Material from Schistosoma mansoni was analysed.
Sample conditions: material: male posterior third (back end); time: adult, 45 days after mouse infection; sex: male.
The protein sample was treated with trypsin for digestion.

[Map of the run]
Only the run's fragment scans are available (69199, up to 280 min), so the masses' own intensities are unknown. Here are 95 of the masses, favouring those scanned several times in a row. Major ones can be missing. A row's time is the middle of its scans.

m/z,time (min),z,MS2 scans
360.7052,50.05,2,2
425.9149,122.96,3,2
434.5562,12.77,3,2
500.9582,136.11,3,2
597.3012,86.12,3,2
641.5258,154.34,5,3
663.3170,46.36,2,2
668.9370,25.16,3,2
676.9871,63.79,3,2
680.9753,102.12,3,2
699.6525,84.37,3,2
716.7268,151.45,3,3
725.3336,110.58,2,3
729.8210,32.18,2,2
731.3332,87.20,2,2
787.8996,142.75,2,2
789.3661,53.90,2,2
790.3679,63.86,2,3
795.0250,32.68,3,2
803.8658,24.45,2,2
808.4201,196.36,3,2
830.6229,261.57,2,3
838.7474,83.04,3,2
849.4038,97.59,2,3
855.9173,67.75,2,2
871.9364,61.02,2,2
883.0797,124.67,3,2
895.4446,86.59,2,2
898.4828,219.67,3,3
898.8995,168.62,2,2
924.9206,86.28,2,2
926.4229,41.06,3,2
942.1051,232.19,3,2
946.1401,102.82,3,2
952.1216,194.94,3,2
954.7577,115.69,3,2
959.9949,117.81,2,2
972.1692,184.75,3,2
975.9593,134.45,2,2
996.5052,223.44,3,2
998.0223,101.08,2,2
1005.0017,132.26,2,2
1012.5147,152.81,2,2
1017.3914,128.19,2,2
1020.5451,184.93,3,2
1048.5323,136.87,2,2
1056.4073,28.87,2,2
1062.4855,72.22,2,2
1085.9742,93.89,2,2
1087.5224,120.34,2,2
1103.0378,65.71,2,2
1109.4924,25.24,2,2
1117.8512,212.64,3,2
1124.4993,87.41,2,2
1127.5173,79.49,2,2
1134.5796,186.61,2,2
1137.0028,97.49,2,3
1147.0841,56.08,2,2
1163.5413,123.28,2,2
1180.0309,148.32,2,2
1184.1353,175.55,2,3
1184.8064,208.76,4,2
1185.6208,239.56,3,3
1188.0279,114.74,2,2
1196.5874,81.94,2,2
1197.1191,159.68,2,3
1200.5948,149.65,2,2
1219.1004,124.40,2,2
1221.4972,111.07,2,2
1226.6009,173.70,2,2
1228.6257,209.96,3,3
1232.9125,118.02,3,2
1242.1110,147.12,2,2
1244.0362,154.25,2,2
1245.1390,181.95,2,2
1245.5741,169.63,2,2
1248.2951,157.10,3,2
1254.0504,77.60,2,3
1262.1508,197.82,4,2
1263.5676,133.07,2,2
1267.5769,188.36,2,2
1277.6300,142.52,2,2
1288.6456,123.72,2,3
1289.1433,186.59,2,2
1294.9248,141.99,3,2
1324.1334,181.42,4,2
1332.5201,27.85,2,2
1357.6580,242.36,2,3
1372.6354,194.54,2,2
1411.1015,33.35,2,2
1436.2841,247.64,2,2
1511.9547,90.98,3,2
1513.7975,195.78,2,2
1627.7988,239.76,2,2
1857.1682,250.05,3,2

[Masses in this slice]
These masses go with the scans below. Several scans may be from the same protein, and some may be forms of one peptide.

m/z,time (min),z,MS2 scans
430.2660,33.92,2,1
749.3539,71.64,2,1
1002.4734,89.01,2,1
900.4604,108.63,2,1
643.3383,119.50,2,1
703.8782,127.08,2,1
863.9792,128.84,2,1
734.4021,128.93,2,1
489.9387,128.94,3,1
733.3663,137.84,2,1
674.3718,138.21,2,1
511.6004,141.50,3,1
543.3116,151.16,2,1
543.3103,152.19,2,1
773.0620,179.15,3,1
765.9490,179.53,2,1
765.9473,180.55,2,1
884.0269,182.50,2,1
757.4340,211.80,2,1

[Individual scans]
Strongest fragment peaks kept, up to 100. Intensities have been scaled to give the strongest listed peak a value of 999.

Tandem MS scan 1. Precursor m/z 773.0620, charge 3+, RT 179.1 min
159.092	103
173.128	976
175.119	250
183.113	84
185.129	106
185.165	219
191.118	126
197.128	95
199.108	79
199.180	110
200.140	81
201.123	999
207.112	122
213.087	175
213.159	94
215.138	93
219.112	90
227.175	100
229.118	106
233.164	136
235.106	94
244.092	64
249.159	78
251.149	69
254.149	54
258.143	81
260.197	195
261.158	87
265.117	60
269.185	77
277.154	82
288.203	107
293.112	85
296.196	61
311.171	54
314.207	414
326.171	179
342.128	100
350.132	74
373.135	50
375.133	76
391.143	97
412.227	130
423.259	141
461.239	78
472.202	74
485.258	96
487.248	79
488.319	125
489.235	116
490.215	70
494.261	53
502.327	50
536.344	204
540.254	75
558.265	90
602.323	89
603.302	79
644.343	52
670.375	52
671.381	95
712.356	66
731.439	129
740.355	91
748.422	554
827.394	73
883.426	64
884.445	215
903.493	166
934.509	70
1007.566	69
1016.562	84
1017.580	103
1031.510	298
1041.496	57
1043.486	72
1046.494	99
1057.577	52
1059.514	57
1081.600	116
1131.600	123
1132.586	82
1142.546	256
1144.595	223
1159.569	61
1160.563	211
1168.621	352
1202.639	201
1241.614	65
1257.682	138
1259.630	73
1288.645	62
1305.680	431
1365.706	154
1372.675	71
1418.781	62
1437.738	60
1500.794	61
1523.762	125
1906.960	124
Labelled peaks: y1 at 175.119; y2 at 288.203; y4 at 488.319; y6 at 731.439; y8 at 903.493; y9 at 1016.562; y10 at 1131.600; y11 at 1202.639; y12 at 1365.706; y14 at 1523.762; b2 at 219.112; a2 at 191.118
ID: FAYEGLLSAYADIGDKDSLLR
Confidence: probable, 90%
Alternative assignments: none found

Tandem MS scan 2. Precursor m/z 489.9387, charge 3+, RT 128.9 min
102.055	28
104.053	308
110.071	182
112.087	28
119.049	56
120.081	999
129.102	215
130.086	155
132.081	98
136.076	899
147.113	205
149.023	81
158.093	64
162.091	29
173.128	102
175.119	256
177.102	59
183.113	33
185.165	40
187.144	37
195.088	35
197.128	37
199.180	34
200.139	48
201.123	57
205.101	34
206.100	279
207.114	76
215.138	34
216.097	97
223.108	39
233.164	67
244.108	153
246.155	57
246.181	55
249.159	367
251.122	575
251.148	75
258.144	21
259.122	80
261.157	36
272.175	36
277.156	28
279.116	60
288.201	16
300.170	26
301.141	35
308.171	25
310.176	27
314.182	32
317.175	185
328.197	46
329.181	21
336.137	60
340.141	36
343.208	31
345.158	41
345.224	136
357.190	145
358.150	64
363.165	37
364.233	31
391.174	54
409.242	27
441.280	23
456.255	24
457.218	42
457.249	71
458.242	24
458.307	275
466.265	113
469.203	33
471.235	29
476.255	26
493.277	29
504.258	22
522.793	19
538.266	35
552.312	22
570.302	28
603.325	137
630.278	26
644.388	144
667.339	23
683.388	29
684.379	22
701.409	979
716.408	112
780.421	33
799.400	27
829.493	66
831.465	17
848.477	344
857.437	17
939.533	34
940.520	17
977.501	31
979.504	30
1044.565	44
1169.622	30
Labelled peaks: y1 at 147.113; y2 at 246.181; y3 at 409.242; y4 at 466.265; y5 at 603.325; y6 at 716.408; y7 at 829.493; y9(2+) at 522.793; b2 at 277.156; y1-18 at 129.102; y1-17 at 130.086; y8-17 at 940.520; a2 at 249.159; internal LHG at 308.171; internal SQI at 329.181; internal FSQ-18 at 345.158; internal HGY at 358.150; internal FSQ at 363.165; internal ILH at 364.233; internal HGYV at 457.218; internal LHGY at 471.235; Imm-H at 110.071; Imm-F at 120.081; Imm-Y at 136.076
ID: YIFSQILHGYVK
Confidence: confident, 99%
Alternative assignments: none found

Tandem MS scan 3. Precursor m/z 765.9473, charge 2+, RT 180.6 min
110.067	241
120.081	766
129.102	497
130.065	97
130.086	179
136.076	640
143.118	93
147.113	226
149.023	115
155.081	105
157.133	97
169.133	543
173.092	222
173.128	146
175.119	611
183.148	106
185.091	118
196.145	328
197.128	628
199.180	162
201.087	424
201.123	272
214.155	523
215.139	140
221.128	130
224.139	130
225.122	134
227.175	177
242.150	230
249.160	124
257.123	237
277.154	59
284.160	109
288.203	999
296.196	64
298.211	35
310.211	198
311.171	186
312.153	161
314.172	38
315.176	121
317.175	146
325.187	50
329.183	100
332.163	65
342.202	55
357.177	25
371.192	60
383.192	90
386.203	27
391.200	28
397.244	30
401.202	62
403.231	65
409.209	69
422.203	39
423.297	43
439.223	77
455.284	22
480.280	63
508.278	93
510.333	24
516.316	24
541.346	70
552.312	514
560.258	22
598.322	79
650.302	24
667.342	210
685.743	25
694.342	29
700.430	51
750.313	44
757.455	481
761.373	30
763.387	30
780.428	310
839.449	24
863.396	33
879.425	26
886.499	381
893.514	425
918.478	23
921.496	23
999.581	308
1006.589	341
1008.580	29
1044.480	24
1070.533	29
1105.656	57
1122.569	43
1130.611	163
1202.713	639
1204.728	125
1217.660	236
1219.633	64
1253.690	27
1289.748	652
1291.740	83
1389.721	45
Labelled peaks: y1 at 175.119; y3 at 439.223; y4 at 552.312; y5 at 667.342; y6 at 780.428; y7 at 893.514; y8 at 1006.589; y9 at 1105.656; y10 at 1202.713; y11 at 1289.748; b2 at 242.150; b3 at 329.183; y3-17 at 422.203; y5-17 at 650.302; y6-17 at 763.387; b2-18 at 224.139; b2-17 at 225.122; b3-18 at 311.171; b3-17 at 312.153; b4-17 at 409.209; b5-17 at 508.278; a2 at 214.155; internal SPV at 284.160; internal PVL at 310.211; internal LLD at 342.202; internal ISPV at 397.244; internal PVLL at 423.297; internal LLLD at 455.284; Imm-Y at 136.076
ID: QISPVLLLDLYTR
Confidence: confident, 99%
Alternative assignments: none found

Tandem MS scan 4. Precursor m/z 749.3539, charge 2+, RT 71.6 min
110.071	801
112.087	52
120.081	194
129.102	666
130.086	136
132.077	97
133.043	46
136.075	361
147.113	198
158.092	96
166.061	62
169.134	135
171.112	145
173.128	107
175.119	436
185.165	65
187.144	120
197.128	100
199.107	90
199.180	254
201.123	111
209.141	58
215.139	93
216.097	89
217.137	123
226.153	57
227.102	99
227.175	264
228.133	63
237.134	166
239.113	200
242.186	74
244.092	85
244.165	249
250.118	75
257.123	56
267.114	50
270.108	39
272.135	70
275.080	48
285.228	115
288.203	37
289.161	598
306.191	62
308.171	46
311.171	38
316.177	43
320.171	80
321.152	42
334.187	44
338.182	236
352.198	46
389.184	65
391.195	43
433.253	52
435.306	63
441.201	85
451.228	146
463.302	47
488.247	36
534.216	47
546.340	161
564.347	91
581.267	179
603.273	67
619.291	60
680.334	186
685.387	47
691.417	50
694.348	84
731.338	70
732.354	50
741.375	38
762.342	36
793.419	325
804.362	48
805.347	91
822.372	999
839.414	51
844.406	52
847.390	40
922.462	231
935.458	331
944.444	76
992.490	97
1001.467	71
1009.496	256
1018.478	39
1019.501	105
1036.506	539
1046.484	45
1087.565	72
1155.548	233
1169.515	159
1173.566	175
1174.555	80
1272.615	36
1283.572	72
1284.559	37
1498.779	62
Labelled peaks: y1 at 175.119; y2 at 338.182; y4 at 581.267; y5 at 680.334; y6 at 793.419; y7 at 922.462; y8 at 1009.496; y9 at 1169.515; y10 at 1283.572; b2 at 215.139; y1-17 at 158.092; y2-18 at 320.171; y2-17 at 321.152; b2-18 at 197.128; b3-18 at 311.171; a2 at 187.144; Imm-R-17 at 112.087; Imm-C(cam) at 133.043; Imm-Y at 136.075
ID: LTNC[Carbamidomethyl]SELVNEYR
Confidence: confident, 99%
Alternative assignments: none found
Apparently also in the isolation window: LLVHTIPTGYDNR (2+), giving b2 at 227.175; y2 at 289.161; b4 at 463.302; b5 at 564.347; y7 at 822.372; y8 at 935.458; y9 at 1036.506; y10 at 1173.566

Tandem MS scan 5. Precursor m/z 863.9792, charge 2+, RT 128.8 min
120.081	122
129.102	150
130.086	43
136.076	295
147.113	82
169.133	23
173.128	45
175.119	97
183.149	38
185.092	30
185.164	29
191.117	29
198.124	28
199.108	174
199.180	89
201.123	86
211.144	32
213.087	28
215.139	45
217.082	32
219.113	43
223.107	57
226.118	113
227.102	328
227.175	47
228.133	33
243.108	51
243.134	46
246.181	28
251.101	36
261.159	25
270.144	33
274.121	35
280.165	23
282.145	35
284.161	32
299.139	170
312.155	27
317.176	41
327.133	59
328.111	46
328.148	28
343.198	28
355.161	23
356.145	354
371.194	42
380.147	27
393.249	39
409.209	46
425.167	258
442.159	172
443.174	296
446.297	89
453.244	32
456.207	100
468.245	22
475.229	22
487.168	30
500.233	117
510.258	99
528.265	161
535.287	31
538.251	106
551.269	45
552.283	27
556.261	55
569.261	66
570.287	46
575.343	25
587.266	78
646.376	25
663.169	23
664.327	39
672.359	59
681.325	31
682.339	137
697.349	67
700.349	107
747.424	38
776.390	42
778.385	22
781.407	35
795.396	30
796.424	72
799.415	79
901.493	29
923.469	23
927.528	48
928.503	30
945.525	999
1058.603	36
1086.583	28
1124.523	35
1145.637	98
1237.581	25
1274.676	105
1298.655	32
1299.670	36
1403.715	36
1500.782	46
Labelled peaks: y1 at 147.113; y2 at 246.181; y4 at 446.297; y5 at 575.343; y6 at 646.376; y7 at 747.424; y9 at 945.525; y10 at 1058.603; y11 at 1145.637; y12 at 1274.676; y13 at 1403.715; y14 at 1500.782; b2 at 227.175; y1-18 at 129.102; y1-17 at 130.086; y9-17 at 928.503; a2 at 199.180; internal PEE at 356.145; internal PTTA at 371.194; internal PEES at 443.174; internal PTTAE at 500.233; internal PEESI at 556.261; internal PTTAES at 587.266
ID: LLPEESIPTTAESLVK
Confidence: confident, 99%
Alternative assignments: none found

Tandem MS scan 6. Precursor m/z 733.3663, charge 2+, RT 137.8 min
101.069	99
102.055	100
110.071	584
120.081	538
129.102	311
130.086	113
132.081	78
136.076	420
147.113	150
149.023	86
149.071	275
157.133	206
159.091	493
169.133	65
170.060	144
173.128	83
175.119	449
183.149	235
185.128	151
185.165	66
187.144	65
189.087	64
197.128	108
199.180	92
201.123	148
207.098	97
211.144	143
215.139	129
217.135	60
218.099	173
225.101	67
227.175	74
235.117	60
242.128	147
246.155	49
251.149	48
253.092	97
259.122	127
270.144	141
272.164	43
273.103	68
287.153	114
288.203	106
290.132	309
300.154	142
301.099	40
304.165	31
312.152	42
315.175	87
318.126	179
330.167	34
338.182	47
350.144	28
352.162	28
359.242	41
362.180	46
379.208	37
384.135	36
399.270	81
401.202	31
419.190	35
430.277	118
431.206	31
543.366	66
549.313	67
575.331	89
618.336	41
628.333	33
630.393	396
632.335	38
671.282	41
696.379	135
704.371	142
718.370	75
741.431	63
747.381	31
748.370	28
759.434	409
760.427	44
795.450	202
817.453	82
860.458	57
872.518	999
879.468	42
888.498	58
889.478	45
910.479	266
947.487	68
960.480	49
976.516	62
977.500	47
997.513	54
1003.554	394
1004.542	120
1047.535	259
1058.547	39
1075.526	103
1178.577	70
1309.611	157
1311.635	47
Labelled peaks: y1 at 175.119; y3 at 379.208; y5 at 549.313; y6 at 696.379; y7 at 795.450; y8 at 910.479; y9 at 1047.535; y10 at 1178.577; b2 at 189.087; b6 at 671.282; y3-17 at 362.180; b3-18 at 270.144; internal VFG at 304.165; internal HDV at 352.162; internal MHD at 384.135; internal DVFG at 419.190; Imm-H at 110.071; Imm-F at 120.081
ID: STVMHDVFGIFGR
Confidence: confident, 99%
Alternative assignments: none found

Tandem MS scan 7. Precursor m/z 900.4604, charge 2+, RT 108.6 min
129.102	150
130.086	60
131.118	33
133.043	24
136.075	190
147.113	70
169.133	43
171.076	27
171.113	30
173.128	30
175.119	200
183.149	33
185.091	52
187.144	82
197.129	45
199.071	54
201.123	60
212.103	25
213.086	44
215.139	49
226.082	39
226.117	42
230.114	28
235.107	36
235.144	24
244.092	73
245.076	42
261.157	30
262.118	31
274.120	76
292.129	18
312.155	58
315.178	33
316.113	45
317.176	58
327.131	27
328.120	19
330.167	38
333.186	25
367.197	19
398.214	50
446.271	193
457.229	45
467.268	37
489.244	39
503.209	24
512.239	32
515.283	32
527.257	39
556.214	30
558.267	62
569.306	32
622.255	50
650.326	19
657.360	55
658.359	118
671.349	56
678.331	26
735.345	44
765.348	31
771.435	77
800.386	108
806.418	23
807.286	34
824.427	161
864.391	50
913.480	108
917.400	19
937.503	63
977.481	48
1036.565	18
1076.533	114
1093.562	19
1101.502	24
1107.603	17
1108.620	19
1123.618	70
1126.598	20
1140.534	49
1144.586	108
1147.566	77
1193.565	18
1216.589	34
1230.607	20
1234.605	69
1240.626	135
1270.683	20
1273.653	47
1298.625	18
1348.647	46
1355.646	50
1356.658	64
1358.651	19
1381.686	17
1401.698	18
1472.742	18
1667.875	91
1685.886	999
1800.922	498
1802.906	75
Labelled peaks: y1 at 147.113; y2 at 261.157; y3 at 398.214; y4 at 527.257; y7 at 824.427; y8 at 937.503; y9 at 1036.565; y10 at 1107.603; y11 at 1270.683; y12(2+) at 671.349; b2 at 215.139; b3 at 330.167; b12 at 1273.653; y1-18 at 129.102; y1-17 at 130.086; y7-18 at 806.418; b2-18 at 197.129; b3-18 at 312.155; b5-18 at 512.239; a2 at 187.144; Imm-Y at 136.075
ID: TLDEAYAVLPSIEHNK
Confidence: confident, 99%
Alternative assignments: none found

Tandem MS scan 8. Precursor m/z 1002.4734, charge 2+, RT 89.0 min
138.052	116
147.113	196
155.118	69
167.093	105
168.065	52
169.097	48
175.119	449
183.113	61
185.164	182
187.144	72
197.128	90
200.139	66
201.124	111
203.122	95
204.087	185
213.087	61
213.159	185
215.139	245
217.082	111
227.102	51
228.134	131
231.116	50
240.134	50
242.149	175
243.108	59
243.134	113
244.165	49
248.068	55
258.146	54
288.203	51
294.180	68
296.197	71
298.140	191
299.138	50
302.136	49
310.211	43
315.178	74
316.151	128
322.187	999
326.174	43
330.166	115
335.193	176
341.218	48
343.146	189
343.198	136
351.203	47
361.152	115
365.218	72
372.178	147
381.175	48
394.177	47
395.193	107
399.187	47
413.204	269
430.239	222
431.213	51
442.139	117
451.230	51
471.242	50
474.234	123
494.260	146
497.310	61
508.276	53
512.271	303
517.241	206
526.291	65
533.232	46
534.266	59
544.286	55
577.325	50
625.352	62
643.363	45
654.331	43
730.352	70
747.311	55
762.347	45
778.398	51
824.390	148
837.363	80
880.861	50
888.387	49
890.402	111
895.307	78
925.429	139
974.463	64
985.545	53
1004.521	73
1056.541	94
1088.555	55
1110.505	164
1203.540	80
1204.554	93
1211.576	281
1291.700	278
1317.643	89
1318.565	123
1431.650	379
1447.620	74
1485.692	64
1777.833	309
Labelled peaks: y1 at 147.113; y3 at 335.193; y5 at 577.325; y7 at 824.390; y8 at 925.429; y10 at 1110.505; y11 at 1211.576; y13 at 1431.650; b2 at 213.159; a2 at 185.164
ID: LVC[Carbamidomethyl]SLGYTNATC[Carbamidomethyl]SEISTK
Confidence: confident, 99%
Alternative assignments: none found

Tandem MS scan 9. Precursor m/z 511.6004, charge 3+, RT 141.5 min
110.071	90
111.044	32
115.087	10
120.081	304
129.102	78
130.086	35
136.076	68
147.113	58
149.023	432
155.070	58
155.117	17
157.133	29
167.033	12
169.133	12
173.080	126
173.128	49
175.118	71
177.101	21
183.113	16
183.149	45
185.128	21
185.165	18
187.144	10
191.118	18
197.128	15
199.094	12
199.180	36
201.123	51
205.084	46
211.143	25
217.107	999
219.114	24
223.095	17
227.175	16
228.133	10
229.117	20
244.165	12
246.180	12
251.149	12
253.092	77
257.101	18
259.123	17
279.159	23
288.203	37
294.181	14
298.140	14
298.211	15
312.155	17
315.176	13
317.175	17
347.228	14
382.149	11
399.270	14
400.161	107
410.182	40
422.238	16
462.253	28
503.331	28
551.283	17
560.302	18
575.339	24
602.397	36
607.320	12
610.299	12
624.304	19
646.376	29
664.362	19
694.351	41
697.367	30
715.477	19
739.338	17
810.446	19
Labelled peaks: y1 at 147.113; y2 at 246.180; y3 at 347.228; y4 at 462.253; y5 at 575.339; y6 at 646.376; b2 at 253.092; b3 at 400.161; b5 at 610.299; b6 at 739.338; y1-18 at 129.102; y1-17 at 130.086; y6-17(2+) at 315.176; b3-18 at 382.149; Imm-H at 110.071; Imm-F at 120.081
ID: DHFPLEFAIDTVK selected as M+1
Confidence: confident, 99%
Alternative assignments: none found

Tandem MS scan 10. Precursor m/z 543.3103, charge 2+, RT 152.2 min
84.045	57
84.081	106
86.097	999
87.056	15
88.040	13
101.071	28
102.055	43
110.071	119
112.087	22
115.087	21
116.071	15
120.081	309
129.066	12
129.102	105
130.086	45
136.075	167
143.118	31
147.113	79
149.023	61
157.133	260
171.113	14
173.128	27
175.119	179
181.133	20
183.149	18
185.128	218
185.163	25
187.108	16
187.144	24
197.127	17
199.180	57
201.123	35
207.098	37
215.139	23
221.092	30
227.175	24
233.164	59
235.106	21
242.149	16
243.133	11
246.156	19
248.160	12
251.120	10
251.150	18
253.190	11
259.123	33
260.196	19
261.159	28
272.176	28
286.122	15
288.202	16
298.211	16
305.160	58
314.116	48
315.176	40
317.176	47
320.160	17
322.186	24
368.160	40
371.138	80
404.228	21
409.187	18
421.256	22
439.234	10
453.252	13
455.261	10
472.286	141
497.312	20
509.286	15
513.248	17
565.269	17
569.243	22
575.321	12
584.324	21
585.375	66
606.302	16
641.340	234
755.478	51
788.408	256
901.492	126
Labelled peaks: y1 at 175.119; y2 at 322.186; y3 at 421.256; y4 at 584.324; y5 at 641.340; y6 at 788.408; y7 at 901.492; b2 at 185.128; b3 at 298.211; y2-17 at 305.160; y3-17 at 404.228; a2 at 157.133; internal LL-28 at 199.180; internal GY at 221.092; internal LL at 227.175; internal LF-28 at 233.164; internal LF at 261.159; internal GYV at 320.160; internal FGY at 368.160; Imm-L/I at 86.097; Imm-R-17 at 112.087; Imm-F at 120.081; Imm-Y at 136.075
ID: ALLFGYVFR
Confidence: confident, 99%
Alternative assignments: none found

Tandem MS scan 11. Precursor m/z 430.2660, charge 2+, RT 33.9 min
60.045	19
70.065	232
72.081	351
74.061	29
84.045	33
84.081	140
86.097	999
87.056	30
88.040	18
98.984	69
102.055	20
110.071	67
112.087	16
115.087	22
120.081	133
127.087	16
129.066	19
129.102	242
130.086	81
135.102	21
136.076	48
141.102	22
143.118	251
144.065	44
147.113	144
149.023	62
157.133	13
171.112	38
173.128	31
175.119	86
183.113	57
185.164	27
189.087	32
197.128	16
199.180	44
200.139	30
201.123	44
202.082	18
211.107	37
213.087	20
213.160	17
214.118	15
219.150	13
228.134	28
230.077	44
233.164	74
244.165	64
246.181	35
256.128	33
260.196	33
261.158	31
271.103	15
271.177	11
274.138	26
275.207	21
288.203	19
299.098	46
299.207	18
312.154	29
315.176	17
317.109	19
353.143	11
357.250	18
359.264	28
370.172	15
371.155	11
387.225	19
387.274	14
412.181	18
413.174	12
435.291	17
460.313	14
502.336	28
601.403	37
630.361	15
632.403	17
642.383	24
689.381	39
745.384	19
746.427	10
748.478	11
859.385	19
Labelled peaks: y1 at 147.113; y2 at 246.181; y3 at 359.264; y6 at 632.403; b2 at 228.134; y1-18 at 129.102; y1-17 at 130.086; b2-17 at 211.107; a2 at 200.139; internal SSV-18 at 256.128; internal SSV at 274.138; internal SSVL at 387.225; Imm-S at 60.045; Imm-V at 72.081; Imm-K-17 at 84.081; Imm-L/I at 86.097; Imm-N at 87.056
ID: LNSSVLVK
Confidence: confident, 99%
Alternative assignments: none found

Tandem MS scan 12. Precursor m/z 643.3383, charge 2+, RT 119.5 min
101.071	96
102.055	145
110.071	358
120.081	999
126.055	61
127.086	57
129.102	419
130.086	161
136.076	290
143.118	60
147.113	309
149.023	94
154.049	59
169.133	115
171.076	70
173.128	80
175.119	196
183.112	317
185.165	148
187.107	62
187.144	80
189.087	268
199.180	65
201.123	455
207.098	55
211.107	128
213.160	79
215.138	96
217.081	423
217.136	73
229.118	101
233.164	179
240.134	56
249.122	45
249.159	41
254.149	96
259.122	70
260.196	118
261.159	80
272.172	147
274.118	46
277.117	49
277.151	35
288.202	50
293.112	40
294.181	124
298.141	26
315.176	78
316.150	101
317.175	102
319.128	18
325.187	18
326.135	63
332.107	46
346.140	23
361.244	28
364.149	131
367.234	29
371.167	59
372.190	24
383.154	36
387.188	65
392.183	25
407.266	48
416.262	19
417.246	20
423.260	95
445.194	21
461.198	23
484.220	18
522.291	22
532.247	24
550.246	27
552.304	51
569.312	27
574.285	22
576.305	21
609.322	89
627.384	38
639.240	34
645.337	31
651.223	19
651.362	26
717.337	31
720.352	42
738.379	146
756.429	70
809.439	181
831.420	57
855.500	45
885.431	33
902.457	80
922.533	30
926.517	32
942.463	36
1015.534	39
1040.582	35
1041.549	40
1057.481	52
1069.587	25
Labelled peaks: y1 at 147.113; y2 at 260.196; y3 at 423.260; y4 at 552.304; y5 at 651.362; y7 at 809.439; y8 at 922.533; y9 at 1069.587; b2 at 217.081; b3 at 364.149; y1-18 at 129.102; y1-17 at 130.086; b3-18 at 346.140; a2 at 189.087; internal SVE-18 at 298.141; internal SVE at 316.150; internal ASVE at 387.188; internal VEY at 392.183; Imm-E at 102.055; Imm-F at 120.081; Imm-Y at 136.076
ID: SEFLASVEYLK
Confidence: confident, 99%
Alternative assignments: none found

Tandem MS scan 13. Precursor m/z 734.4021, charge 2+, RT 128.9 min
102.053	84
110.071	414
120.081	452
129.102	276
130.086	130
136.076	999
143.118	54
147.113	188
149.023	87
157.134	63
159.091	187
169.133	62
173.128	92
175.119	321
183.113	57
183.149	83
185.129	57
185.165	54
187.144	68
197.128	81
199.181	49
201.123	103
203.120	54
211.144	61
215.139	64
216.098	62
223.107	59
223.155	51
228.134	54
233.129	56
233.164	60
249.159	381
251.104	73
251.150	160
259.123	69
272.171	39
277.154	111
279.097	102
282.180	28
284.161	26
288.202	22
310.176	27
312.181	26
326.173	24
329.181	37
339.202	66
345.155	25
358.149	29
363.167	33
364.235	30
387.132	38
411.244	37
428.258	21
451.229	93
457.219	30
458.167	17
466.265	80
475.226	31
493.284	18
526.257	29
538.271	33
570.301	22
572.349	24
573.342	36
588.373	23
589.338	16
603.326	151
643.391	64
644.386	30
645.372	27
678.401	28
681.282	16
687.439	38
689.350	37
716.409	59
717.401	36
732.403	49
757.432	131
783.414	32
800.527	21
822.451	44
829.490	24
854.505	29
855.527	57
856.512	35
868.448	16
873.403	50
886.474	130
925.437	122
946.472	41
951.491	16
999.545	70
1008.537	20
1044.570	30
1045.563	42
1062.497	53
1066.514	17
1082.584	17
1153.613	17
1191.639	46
Same neutral mass as scan 2, at another charge and at about the same time. Recurring here: that scan's b2, y1, y4, y5, y6 and y7.
Labelled peaks: y1 at 147.113; y4 at 466.265; y5 at 603.326; y6 at 716.409; y7 at 829.490; y10 at 1191.639; b2 at 277.154; y1-18 at 129.102; y1-17 at 130.086; a2 at 249.159; internal SQI at 329.181; internal FSQ-18 at 345.155; internal HGY at 358.149; internal FSQ at 363.167; internal ILH at 364.235; internal HGYV at 457.219; Imm-H at 110.071; Imm-F at 120.081; Imm-Y at 136.076
ID: YIFSQILHGYVK
Confidence: confident, 99%
Alternative assignments: none found

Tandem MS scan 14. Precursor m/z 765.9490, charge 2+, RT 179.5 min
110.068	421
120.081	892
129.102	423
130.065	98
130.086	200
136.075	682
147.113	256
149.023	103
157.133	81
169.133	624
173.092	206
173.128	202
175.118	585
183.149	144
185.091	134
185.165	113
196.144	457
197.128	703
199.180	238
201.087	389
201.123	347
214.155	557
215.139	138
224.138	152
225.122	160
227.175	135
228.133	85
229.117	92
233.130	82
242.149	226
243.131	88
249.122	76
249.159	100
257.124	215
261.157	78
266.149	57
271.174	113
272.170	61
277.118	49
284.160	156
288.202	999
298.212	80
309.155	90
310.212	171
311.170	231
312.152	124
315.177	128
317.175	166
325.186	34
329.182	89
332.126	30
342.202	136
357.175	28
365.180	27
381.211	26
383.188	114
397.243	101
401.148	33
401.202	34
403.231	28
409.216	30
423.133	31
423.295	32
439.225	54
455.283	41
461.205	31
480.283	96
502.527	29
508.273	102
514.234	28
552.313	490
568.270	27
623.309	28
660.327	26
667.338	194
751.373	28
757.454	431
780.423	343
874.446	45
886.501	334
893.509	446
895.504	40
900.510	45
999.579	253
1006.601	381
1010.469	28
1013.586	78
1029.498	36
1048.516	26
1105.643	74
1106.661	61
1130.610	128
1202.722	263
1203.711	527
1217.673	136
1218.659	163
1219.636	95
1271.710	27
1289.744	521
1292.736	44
The same precursor as scan 3. Shared peaks include that scan's y3, y4, y5, y6, y7, y8, y10 and y11.
Labelled peaks: y1 at 175.118; y3 at 439.225; y4 at 552.313; y5 at 667.338; y6 at 780.423; y7 at 893.509; y8 at 1006.601; y10 at 1202.722; y11 at 1289.744; b2 at 242.149; b3 at 329.182; b2-18 at 224.138; b2-17 at 225.122; b3-18 at 311.170; b3-17 at 312.152; b5-17 at 508.273; a2 at 214.155; internal SPV-18 at 266.149; internal SPV at 284.160; internal PVL at 310.212; internal LLD at 342.202; internal ISPV at 397.243; internal PVLL at 423.295; internal LLLD at 455.283; Imm-Y at 136.075
ID: QISPVLLLDLYTR
Confidence: confident, 99%
Alternative assignments: none found

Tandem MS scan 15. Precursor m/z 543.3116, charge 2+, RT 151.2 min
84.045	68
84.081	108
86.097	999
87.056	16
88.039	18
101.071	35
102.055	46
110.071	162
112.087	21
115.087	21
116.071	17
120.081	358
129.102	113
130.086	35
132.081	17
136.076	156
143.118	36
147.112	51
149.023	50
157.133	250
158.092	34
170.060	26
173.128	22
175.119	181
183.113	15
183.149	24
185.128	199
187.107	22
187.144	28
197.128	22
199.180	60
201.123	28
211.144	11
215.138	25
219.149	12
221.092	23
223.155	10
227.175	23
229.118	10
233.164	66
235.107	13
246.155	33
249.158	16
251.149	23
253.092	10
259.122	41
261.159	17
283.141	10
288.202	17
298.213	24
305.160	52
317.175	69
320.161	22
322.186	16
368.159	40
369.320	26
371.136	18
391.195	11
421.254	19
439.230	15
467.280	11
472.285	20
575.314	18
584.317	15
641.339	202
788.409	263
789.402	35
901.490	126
Same precursor as scan 10. Shared peaks include scan 10's b3, y1, y2, y3, y4, y5, y6 and y7.
Labelled peaks: y1 at 175.119; y2 at 322.186; y3 at 421.254; y4 at 584.317; y5 at 641.339; y6 at 788.409; y7 at 901.490; b2 at 185.128; b3 at 298.213; y1-17 at 158.092; y2-17 at 305.160; a2 at 157.133; internal LL-28 at 199.180; internal GY at 221.092; internal LL at 227.175; internal LF-28 at 233.164; internal LF at 261.159; internal GYV at 320.161; internal FGY at 368.159; Imm-L/I at 86.097; Imm-R-17 at 112.087; Imm-F at 120.081; Imm-Y at 136.076
ID: ALLFGYVFR
Confidence: confident, 99%
Alternative assignments: none found

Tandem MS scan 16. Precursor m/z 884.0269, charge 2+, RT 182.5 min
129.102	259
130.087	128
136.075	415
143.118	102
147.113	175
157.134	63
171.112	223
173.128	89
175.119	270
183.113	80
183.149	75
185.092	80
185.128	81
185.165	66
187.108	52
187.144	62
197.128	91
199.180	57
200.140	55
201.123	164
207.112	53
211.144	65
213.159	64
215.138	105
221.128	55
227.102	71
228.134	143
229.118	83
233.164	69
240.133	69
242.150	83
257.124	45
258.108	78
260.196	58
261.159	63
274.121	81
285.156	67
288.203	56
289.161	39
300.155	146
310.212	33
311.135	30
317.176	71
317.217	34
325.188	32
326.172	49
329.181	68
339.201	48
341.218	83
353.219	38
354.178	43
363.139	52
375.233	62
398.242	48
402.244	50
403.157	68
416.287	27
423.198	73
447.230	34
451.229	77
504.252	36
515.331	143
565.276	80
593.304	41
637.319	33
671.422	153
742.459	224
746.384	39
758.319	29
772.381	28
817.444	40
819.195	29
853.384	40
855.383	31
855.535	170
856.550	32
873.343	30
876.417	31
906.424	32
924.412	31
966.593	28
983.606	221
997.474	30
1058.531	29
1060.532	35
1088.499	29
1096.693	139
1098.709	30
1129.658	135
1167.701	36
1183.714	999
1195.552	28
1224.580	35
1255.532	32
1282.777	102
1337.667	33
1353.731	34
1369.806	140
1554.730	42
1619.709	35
Labelled peaks: y1 at 175.119; y2 at 289.161; y3 at 402.244; y4 at 515.331; y6 at 671.422; y7 at 742.459; y8 at 855.535; y9 at 983.606; y10 at 1096.693; y11 at 1183.714; y12 at 1282.777; y13 at 1369.806; b2 at 171.112; b4 at 398.242; a2 at 143.118; internal AGV at 228.134; internal LAG at 242.150; internal GLN at 285.156; internal SLQ at 329.181; internal LIN at 341.218
ID: LGLNSVSLQLAGVLINR
Confidence: confident, 98%
Alternative assignments: none found

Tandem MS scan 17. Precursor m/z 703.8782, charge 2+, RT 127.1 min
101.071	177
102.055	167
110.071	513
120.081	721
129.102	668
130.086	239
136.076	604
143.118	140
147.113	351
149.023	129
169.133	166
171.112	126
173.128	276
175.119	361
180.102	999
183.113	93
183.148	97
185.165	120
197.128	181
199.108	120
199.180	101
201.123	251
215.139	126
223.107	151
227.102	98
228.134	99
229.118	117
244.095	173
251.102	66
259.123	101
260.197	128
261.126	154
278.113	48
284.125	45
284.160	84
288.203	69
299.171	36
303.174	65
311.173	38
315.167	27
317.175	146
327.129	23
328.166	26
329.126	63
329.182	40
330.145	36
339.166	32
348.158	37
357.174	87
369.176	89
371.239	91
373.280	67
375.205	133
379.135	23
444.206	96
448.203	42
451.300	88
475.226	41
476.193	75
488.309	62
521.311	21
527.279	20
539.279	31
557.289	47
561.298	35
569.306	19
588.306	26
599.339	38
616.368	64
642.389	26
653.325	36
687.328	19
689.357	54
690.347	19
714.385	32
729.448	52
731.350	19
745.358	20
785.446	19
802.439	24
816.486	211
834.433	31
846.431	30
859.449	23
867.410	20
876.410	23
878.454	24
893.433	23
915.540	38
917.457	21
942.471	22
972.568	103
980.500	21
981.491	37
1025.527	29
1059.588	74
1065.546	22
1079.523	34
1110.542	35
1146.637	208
Labelled peaks: y1 at 147.113; y2 at 260.197; y3 at 373.280; y4 at 488.309; y5 at 616.368; y6 at 729.448; y7 at 816.486; y8 at 915.540; y9 at 972.568; y10 at 1059.588; y11 at 1146.637; b2 at 261.126; b3 at 348.158; y1-18 at 129.102; y1-17 at 130.086; y5-17 at 599.339; b2-64 at 197.128; b3-64 at 284.160; b3-18 at 330.145; b6-64 at 527.279; Imm-Q at 101.071
ID: LM[Oxidation]SSGVSLQDLLK
Confidence: confident, 99%
Alternative assignments: none found

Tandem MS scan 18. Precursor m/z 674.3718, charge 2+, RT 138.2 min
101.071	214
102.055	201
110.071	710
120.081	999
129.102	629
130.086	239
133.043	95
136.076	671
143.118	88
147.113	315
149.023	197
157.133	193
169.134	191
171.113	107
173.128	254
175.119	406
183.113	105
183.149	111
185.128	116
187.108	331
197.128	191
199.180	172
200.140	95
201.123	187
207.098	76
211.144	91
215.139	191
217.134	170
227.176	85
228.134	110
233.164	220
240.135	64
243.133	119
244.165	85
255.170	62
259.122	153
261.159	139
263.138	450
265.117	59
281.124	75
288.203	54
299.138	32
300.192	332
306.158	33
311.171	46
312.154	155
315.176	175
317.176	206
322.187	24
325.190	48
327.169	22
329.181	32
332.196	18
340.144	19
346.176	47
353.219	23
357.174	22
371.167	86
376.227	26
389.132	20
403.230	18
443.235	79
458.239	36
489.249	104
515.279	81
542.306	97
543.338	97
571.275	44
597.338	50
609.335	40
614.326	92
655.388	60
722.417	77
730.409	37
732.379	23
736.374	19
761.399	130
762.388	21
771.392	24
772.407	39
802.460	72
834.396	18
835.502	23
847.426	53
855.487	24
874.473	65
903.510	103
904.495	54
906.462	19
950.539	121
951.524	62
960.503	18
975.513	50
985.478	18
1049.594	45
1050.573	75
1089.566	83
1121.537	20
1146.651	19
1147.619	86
Labelled peaks: y1 at 175.119; y4 at 443.235; y5 at 542.306; y6 at 655.388; y7 at 802.460; y8 at 903.510; y9 at 1050.573; y10 at 1147.619; b2 at 201.123; b2-18 at 183.113; a2 at 173.128; internal PFT at 346.176; Imm-F at 120.081
ID: TVPFTFLVGNPR
Confidence: confident, 99%
Alternative assignments: none found

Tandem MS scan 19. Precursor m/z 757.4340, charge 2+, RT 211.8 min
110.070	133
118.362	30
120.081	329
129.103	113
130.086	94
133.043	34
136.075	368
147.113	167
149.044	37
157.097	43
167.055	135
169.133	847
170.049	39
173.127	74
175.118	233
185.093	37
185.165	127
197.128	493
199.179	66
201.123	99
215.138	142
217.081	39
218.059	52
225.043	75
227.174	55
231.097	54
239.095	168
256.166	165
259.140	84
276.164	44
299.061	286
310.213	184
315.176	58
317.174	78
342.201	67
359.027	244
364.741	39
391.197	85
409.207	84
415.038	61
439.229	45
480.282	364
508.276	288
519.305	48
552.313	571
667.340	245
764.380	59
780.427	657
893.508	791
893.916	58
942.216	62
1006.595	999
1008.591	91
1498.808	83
Against scan 3, this peptide measures about 17.03 Da lighter. Shared peaks include that scan's y1, y3, y4, y5, y6, y7 and y8.
Labelled peaks: y1 at 175.118; y2 at 276.164; y3 at 439.229; y4 at 552.313; y5 at 667.340; y6 at 780.427; y7 at 893.508; y8 at 1006.595; b4 at 409.207; b5 at 508.276; y2-17 at 259.140; b4-18 at 391.197; a2 at 197.128; a5 at 480.282; internal SP-28 at 157.097; internal IS-28 at 173.127; internal SP at 185.093; internal LL-28 at 199.179; internal IS at 201.123; internal LL at 227.174; internal PVL at 310.213; internal LLD at 342.201; Imm-Y at 136.075
ID: [Gln->pyro-Glu]-QISPVLLLDLYTR
Confidence: confident, 99%
Alternative assignments: none found

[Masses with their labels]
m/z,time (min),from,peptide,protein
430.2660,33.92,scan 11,LNSSVLVK,Pentatricopeptide repeat-containing protein (A0A3Q0KQE9)
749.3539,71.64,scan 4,LTNC[Carbamidomethyl]SELVNEYR,Pentatricopeptide repeat-containing protein (A0A3Q0KQE9)
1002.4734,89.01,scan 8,LVC[Carbamidomethyl]SLGYTNATC[Carbamidomethyl]SEISTK,Pentatricopeptide repeat-containing protein (A0A3Q0KQE9)
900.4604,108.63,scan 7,TLDEAYAVLPSIEHNK,Pentatricopeptide repeat-containing protein (A0A3Q0KQE9)
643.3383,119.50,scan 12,SEFLASVEYLK,Pentatricopeptide repeat-containing protein (A0A3Q0KQE9)
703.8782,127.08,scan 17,LM[Oxidation]SSGVSLQDLLK,Pentatricopeptide repeat-containing protein (A0A3Q0KQE9)
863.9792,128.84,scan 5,LLPEESIPTTAESLVK,Pentatricopeptide repeat-containing protein (A0A3Q0KQE9)
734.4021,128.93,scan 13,YIFSQILHGYVK,Pentatricopeptide repeat-containing protein (A0A3Q0KQE9)
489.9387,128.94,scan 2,YIFSQILHGYVK,Pentatricopeptide repeat-containing protein (A0A3Q0KQE9)
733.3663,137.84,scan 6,STVMHDVFGIFGR,Pentatricopeptide repeat-containing protein (A0A3Q0KQE9)
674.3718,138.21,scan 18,TVPFTFLVGNPR,Pentatricopeptide repeat-containing protein (A0A3Q0KQE9)
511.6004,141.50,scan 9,DHFPLEFAIDTVK selected as M+1,Pentatricopeptide repeat-containing protein (A0A3Q0KQE9)
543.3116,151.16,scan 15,ALLFGYVFR,Pentatricopeptide repeat-containing protein (A0A3Q0KQE9)
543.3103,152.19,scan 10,ALLFGYVFR,Pentatricopeptide repeat-containing protein (A0A3Q0KQE9)
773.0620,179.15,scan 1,FAYEGLLSAYADIGDKDSLLR,Pentatricopeptide repeat-containing protein (A0A3Q0KQE9)
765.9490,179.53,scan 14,QISPVLLLDLYTR,Pentatricopeptide repeat-containing protein (A0A3Q0KQE9)
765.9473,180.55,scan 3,QISPVLLLDLYTR,Pentatricopeptide repeat-containing protein (A0A3Q0KQE9)
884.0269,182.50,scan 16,LGLNSVSLQLAGVLINR,Pentatricopeptide repeat-containing protein (A0A3Q0KQE9)
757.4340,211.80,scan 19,[Gln->pyro-Glu]-QISPVLLLDLYTR,Pentatricopeptide repeat-containing protein (A0A3Q0KQE9)

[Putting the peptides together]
- Scans 1, 2, 3, 4, 5, 6, 7, 8, 9, 10, 11, 12, 13, 14, 15, 16, 17, 18 and 19: 15 peptides of Pentatricopeptide repeat-containing protein (A0A3Q0KQE9). These scans cover residues 172-183, 207-243, 249-279, 285-297, 416-428, 438-446, 461-472, 485-492, 512-524, 638-653, 785-801, 816-827 and 833-843 of its 932 residues.